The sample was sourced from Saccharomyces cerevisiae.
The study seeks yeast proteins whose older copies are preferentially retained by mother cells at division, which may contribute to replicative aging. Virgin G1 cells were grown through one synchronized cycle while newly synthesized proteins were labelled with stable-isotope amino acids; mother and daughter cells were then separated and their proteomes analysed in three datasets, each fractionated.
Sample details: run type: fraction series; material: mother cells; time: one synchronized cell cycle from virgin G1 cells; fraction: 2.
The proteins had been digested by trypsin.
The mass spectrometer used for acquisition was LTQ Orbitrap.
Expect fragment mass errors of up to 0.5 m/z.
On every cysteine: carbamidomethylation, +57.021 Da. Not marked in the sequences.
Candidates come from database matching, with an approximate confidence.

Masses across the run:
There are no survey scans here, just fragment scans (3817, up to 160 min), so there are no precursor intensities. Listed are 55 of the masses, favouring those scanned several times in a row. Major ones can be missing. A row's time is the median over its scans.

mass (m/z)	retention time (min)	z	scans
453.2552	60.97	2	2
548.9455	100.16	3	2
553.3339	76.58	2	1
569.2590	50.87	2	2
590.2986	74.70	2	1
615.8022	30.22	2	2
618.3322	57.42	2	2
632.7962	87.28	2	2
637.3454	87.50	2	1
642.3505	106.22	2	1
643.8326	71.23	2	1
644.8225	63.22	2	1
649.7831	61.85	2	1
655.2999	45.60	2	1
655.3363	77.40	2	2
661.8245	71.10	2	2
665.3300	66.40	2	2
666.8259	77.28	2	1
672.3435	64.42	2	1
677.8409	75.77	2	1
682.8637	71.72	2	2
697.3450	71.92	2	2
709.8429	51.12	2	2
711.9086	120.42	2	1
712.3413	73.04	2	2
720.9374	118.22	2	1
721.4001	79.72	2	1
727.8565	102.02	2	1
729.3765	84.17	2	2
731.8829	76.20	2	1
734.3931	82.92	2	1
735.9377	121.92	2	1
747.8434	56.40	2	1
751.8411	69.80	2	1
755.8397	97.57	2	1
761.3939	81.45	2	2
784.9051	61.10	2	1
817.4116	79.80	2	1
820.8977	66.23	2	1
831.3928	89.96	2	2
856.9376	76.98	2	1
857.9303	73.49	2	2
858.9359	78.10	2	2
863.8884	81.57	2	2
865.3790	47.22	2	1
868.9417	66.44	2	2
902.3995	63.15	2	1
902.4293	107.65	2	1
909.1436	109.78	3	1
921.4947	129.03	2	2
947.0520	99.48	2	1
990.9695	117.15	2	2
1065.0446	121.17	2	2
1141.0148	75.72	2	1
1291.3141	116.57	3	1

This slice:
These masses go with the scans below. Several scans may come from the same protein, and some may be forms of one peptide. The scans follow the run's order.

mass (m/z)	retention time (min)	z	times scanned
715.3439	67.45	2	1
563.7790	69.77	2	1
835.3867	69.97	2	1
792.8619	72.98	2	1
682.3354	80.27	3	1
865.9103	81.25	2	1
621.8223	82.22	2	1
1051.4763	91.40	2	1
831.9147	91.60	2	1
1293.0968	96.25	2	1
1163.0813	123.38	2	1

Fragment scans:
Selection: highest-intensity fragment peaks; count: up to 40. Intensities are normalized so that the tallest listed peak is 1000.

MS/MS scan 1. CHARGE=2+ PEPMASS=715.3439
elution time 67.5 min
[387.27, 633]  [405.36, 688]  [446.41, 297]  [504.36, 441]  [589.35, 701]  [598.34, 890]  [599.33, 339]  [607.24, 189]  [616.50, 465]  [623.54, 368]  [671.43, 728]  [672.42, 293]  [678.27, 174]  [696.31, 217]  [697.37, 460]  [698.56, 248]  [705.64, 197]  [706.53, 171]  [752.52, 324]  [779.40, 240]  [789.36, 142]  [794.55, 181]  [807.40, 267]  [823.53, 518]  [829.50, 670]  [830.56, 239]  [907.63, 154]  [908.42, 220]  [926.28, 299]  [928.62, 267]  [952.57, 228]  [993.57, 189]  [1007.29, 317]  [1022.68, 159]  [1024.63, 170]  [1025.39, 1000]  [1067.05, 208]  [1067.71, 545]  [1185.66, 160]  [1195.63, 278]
Leading candidate: SFQDEAELVEEK(+6.02) (prob. 99%)
Source protein: DNA-directed RNA polymerase III subunit RPC3 (RPC82, P32349)
Fragment assignments:
y(10)++: 598.34
b(5)-H2O+: 589.35
y(9)+: 1067.71
y(7)+: 823.53
y(5)+: 623.54
y(6)+: 752.52
y(10)+: 1195.63
b(7)+: 807.40
a(7)+: 779.40
y(8)+: 952.57
b(5)+: 607.24
b(6)+: 678.27
b(7)-H2O+: 789.36

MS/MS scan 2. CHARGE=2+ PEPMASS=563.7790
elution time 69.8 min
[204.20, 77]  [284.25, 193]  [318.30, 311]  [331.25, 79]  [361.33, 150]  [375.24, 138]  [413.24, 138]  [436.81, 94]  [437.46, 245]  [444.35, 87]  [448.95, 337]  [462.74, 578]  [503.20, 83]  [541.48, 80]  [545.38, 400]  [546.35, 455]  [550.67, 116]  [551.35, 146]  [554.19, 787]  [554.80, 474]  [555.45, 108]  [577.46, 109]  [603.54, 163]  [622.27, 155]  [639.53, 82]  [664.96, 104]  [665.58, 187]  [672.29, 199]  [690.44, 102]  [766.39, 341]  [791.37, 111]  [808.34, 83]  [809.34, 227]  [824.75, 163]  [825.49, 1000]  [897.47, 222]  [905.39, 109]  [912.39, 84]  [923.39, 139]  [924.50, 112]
Leading candidate: DSVCDILNGK(+6.02) (prob. 99%)
Source protein: Phospho-2-dehydro-3-deoxyheptonate aldolase, phenylalanine-inhibited (ARO3, P14843)
Fragment assignments:
y(7)+: 825.49
p-H2O++: 554.80
y(4)+: 437.46
b(6)-H2O+: 672.29
b(3)-H2O+: 284.25
y(6)+: 665.58
y(5)+: 550.67
b(5)+: 577.46
b(6)+: 690.44
b(4)-H2O+: 444.35

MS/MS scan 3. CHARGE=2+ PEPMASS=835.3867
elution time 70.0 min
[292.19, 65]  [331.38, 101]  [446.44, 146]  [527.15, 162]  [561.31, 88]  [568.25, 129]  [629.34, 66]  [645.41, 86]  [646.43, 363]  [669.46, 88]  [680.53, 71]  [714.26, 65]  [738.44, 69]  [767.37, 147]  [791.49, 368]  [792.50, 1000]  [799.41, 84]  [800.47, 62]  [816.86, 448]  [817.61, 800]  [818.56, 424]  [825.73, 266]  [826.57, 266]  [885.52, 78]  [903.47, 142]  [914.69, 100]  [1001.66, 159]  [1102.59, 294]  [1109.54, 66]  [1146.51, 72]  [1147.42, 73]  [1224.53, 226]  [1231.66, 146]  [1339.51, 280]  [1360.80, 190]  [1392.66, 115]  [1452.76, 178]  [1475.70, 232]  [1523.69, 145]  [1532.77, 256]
Leading candidate: HGDEETSFSLDDIAK(+6.02) (prob. 99%)
Source protein: tRNA (34-2'-O)-methyltransferase regulator RTT10 (RTT10, Q08924)
Fragment assignments:
y(10)+: 1102.59
p-H2O++: 826.57
y(14)+: 1532.77
y(13)+: 1475.70
y(12)+: 1360.80
y(9)+: 1001.66
y(7)+: 767.37
y(11)+: 1231.66
b(8)+: 903.47
b(5)+: 568.25
y(8)+: 914.69
b(6)+: 669.46
b(8)-H2O+: 885.52
y(6)+: 680.53
b(3)-H2O+: 292.19

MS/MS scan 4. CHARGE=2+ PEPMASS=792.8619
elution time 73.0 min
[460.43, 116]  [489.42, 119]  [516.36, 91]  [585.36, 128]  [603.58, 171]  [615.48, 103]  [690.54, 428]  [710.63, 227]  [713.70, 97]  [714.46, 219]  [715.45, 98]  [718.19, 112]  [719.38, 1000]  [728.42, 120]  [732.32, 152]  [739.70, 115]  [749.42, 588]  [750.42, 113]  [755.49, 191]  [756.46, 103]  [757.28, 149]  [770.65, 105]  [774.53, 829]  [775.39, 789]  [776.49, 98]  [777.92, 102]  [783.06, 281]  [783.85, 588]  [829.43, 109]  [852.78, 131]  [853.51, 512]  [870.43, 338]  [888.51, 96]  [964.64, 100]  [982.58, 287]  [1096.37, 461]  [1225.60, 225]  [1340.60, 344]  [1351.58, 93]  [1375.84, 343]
Leading candidate: FPDENEYSSYLSK(+6.02) (prob. 99%)
Source protein: A-factor-processing enzyme (STE23, Q06010)
Fragment assignments:
y(12)++: 719.38
p-H2O++: 783.85
y(7)+: 853.51
y(9)+: 1096.37
y(6)+: 690.54
y(11)+: 1340.60
y(8)+ or b(8)+: 982.58
y(12)-H2O++: 710.63
y(10)+: 1225.60
b(6)-H2O+: 714.46
y(5)+: 603.58
b(6)+: 732.32
b(5)-H2O+: 585.36
b(4)+: 489.42
y(8)-H2O+ or b(8)-H2O+: 964.64
b(6)-H2O+ 13C: 715.45
y(4)+: 516.36

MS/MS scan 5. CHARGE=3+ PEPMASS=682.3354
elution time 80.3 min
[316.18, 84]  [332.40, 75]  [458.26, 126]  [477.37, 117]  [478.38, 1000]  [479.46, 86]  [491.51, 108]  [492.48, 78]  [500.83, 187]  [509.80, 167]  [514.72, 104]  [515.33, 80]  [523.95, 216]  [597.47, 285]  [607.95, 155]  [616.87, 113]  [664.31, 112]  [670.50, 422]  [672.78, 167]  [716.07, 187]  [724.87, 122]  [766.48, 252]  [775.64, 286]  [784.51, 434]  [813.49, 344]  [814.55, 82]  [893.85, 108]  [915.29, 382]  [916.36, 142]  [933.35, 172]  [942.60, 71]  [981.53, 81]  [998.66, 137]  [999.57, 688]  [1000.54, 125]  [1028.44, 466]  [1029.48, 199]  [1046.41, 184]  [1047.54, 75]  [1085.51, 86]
Leading candidate: VYSMAFNNALSHQYKSGK (prob. 60%); anything else (prob. 40%)
Source protein: Large ribosomal subunit protein uL4m (YML6, P51998), if the peptide is right
Fragment assignments:
b(7)+: 813.49
y(11)-H2O++: 607.95
y(11)++: 616.87
b(7)+ 13C: 814.55
y(9)-H2O++: 515.33
b(3)-H2O+: 332.40

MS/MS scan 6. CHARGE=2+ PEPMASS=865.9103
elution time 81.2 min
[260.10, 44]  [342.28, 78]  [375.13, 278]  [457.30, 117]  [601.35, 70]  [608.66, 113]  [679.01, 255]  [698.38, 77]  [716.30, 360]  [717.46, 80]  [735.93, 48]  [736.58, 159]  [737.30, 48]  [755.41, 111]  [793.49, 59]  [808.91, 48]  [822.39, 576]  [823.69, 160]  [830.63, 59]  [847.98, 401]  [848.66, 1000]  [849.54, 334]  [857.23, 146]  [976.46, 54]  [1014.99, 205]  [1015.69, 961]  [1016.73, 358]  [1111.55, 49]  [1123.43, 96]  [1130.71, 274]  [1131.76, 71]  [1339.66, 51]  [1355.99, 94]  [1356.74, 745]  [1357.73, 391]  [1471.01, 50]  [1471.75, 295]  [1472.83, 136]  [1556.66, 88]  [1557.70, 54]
Leading candidate: CVDPEDPYFNTLVR(+6.02) (prob. 90%)
Source protein: Exosome complex exonuclease DIS3 (DIS3, Q08162)
Fragment assignments:
y(8)+: 1015.69
y(11)+: 1356.74
y(11)+ 13C: 1357.73
b(6)+: 716.30
y(8)+ 13C: 1016.73
y(12)+: 1471.75
b(3)+: 375.13
y(9)+: 1130.71
y(11)++: 679.01
y(12)++: 736.58
p-H2O++: 857.23
y(12)+ 13C: 1472.83
y(5)+: 608.66
y(6)+: 755.41
b(9)+: 1123.43
b(6)+ 13C: 717.46
b(6)-H2O+: 698.38
y(9)+ 13C: 1131.76
b(5)+: 601.35
b(8)+: 976.46
y(11)-NH3+: 1339.66
y(6)-H2O+: 737.30
b(2)+: 260.10

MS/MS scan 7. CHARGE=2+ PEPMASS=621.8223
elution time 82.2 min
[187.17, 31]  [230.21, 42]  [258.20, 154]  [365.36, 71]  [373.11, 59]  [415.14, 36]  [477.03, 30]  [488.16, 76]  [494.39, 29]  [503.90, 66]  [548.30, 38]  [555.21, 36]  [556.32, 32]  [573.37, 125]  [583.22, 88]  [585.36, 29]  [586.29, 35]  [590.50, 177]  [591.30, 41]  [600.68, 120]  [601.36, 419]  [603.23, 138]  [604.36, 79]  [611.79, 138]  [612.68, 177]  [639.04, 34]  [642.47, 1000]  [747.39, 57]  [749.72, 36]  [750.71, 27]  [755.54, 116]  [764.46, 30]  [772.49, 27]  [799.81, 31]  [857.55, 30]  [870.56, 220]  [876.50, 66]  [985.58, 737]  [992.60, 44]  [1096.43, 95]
Leading candidate: AWDDIPVDAIK (prob. 99%)
Source protein: Protein PDC2 (PDC2, P32896)
Fragment assignments:
y(6)+: 642.47
y(9)+: 985.58
b(5)+: 601.36
y(8)+: 870.56
p-H2O++: 612.68
b(2)+: 258.20
a(5)+: 573.37
y(7)+: 755.54
b(10)+: 1096.43
b(5)-H2O+: 583.22
b(4)+: 488.16
b(3)+: 373.11
a(2)+: 230.21
y(10)++: 586.29

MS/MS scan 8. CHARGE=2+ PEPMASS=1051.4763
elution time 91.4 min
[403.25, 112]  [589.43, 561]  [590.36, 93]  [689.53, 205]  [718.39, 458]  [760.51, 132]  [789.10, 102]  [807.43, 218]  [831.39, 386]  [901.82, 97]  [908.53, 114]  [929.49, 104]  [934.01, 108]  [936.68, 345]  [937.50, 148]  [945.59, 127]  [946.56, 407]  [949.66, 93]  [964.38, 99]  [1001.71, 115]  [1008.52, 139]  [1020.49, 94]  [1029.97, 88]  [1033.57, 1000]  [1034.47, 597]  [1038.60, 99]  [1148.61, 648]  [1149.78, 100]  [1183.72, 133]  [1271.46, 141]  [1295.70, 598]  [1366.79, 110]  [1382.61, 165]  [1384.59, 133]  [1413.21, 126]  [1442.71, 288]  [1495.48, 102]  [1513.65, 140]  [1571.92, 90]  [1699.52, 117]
Leading candidate: INESSEFFTTDLEWNNR (prob. 99%)
Source protein: 1,4-alpha-glucan-branching enzyme (GLC3, P32775)
Fragment assignments:
y(9)+: 1148.61
y(10)+: 1295.70
y(4)+: 589.43
y(5)+: 718.39
y(7)+: 946.56
y(6)+: 831.39
y(11)+: 1442.71
b(7)+: 807.43
b(11)+: 1271.46
b(13)+: 1513.65
b(12)+: 1384.59
y(3)+: 403.25
b(12)-H2O+: 1366.79
y(9)+ 13C: 1149.78
b(9)-NH3+: 1038.60
y(4)+ 13C: 590.36
y(12)+: 1571.92

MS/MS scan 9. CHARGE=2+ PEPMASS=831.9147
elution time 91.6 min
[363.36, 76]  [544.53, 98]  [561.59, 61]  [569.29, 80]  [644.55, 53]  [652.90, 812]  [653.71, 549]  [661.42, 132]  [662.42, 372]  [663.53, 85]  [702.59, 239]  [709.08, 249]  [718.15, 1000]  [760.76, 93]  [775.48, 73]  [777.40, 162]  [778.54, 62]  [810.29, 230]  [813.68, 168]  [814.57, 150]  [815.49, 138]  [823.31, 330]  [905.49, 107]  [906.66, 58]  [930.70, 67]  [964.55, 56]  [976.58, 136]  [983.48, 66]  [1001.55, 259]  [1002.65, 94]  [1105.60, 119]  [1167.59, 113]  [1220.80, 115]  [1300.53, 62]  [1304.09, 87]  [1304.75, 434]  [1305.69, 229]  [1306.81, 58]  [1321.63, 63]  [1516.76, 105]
Leading candidate: IDLTDEAKDWLTDK (prob. 99%)
Source protein: Heat shock protein 78, mitochondrial (HSP78, P33416)
Fragment assignments:
y(12)++: 718.15
y(5)+: 662.42
p-H2O++: 823.31
b(9)+: 1001.55
y(12)-H2O++: 709.08
y(6)+: 777.40
y(8)+: 976.58
y(11)++: 661.42
y(9)+: 1105.60
y(10)+: 1220.80
y(7)+: 905.49
b(13)+: 1516.76
y(9)-H2O++: 544.53
b(9)+ 13C: 1002.65
y(5)+ 13C: 663.53
y(3)+: 363.36
y(13)++: 775.48
b(9)-H2O+: 983.48
y(11)+: 1321.63
y(6)+ 13C: 778.54
b(11)+: 1300.53
y(7)+ 13C: 906.66

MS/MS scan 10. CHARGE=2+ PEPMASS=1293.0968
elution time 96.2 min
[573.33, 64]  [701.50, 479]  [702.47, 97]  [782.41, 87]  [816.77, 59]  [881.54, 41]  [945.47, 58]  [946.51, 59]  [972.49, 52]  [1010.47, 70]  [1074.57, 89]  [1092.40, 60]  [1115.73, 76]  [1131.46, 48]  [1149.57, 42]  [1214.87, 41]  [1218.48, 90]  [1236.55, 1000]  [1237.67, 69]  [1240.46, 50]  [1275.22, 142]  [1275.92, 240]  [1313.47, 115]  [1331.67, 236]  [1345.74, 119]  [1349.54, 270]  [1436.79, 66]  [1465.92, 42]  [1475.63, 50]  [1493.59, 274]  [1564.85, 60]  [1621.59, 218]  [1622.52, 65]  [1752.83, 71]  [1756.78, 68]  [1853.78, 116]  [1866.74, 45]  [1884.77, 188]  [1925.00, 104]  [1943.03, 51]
Leading candidate: YDGIVLATMGAGSLPEEVNETCMK (prob. 99%)
Source protein: L-asparaginase 1 (ASP1, P38986)
Fragment assignments:
y(10)+ or b(13)+: 1236.55
y(13)+: 1493.59
y(11)+ or b(14)+: 1349.54
b(14)-H2O+ or y(11)-H2O+: 1331.67
y(15)+: 1621.59
y(17)+: 1853.78
y(18)+: 1925.00
y(10)-H2O+ or b(13)-H2O+: 1218.48
b(11)-H2O+: 1074.57
y(6)+: 782.41
y(16)+: 1752.83
y(8)+: 1010.47
y(12)+: 1436.79
y(15)+ 13C: 1622.52
b(11)+: 1092.40
y(14)+: 1564.85
b(9)-H2O+: 946.51
y(13)-H2O+: 1475.63
b(12)-H2O+: 1131.46
b(12)+: 1149.57
y(7)+: 881.54

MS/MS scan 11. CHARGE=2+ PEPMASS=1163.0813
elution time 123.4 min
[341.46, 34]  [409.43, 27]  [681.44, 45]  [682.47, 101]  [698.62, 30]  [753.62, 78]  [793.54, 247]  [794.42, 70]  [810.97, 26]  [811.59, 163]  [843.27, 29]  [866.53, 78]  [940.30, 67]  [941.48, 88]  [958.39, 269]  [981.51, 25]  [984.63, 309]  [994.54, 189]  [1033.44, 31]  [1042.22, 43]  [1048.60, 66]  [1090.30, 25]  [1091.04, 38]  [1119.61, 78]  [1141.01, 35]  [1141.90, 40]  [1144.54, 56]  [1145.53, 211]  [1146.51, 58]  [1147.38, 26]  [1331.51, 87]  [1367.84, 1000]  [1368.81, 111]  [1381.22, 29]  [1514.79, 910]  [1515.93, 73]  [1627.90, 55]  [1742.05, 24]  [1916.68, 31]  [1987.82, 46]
Leading candidate: ELDPENIFPYIQLACLAYR (prob. 99%)
Source protein: Mitochondrial import receptor subunit TOM70 (TOM70, P07213)
Fragment assignments:
y(11)+: 1367.84
y(12)+: 1514.79
y(16)++: 984.63
b(8)+: 958.39
b(7)-H2O+: 793.54
y(8)+: 994.54
b(7)+: 811.59
y(11)+ 13C: 1368.81
y(5)+: 682.47
b(8)-NH3+: 941.48
b(11)+: 1331.51
y(6)+: 753.62
y(7)+: 866.53
y(12)+ 13C: 1515.93
b(8)-H2O+: 940.30
y(13)+: 1627.90
b(17)+: 1987.82
b(6)-NH3+: 681.44
y(17)++: 1042.22
y(3)+: 409.43
y(14)+: 1742.05

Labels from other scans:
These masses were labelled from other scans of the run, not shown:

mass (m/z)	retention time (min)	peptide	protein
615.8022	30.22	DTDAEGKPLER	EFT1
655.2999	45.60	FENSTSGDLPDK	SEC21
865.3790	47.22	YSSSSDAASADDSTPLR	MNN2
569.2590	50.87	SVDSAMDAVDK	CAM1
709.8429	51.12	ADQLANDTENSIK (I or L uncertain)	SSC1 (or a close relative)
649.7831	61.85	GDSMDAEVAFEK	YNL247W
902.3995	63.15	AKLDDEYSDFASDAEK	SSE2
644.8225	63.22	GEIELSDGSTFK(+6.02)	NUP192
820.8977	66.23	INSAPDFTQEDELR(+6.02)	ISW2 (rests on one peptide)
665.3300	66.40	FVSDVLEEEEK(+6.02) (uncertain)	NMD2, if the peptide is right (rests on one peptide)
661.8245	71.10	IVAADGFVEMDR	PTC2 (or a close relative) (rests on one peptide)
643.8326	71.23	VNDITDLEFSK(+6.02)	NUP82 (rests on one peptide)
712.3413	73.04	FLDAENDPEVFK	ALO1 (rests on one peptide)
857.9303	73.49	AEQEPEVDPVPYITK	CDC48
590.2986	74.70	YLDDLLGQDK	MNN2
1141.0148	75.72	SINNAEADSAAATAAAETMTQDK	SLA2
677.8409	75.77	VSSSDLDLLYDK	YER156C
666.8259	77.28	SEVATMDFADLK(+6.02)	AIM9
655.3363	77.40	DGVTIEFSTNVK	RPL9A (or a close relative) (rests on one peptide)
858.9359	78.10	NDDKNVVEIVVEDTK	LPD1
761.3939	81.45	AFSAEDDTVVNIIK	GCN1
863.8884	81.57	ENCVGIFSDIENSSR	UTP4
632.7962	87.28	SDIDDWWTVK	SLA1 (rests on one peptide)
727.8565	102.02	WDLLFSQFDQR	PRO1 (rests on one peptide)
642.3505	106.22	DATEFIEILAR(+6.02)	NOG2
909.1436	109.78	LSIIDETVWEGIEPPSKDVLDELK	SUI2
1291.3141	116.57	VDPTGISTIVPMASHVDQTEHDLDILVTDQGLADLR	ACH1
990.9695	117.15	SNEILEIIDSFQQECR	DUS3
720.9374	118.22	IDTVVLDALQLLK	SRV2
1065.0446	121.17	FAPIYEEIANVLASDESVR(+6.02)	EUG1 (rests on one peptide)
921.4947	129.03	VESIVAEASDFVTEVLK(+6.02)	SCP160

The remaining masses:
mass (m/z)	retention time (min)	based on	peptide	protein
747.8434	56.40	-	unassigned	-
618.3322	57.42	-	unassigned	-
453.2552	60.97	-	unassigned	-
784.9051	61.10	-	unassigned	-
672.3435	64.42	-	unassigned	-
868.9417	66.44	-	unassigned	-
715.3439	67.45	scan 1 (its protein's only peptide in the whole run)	SFQDEAELVEEK(+6.02)	RPC82 (rests on one peptide)
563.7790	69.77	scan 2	DSVCDILNGK(+6.02)	ARO3
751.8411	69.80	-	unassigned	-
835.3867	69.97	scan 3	HGDEETSFSLDDIAK(+6.02)	RTT10
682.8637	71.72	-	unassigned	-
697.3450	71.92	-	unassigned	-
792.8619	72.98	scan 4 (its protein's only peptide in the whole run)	FPDENEYSSYLSK(+6.02)	STE23 (rests on one peptide)
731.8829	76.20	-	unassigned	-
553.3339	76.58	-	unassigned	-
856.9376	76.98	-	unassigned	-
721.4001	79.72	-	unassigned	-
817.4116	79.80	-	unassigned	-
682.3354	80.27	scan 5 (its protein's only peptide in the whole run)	VYSMAFNNALSHQYKSGK (uncertain)	YML6, if the peptide is right (rests on one peptide)
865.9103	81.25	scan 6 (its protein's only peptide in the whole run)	CVDPEDPYFNTLVR(+6.02)	DIS3 (rests on one peptide)
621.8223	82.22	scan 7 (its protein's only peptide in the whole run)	AWDDIPVDAIK	PDC2 (rests on one peptide)
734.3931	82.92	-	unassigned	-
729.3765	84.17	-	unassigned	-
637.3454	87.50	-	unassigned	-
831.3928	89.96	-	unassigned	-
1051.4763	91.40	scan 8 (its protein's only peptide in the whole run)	INESSEFFTTDLEWNNR	GLC3 (rests on one peptide)
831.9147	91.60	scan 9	IDLTDEAKDWLTDK	HSP78
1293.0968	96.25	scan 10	YDGIVLATMGAGSLPEEVNETCMK	ASP1
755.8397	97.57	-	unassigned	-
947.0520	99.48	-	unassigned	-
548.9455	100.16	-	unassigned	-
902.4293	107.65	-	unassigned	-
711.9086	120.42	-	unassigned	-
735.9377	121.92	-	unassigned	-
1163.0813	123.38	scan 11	ELDPENIFPYIQLACLAYR	TOM70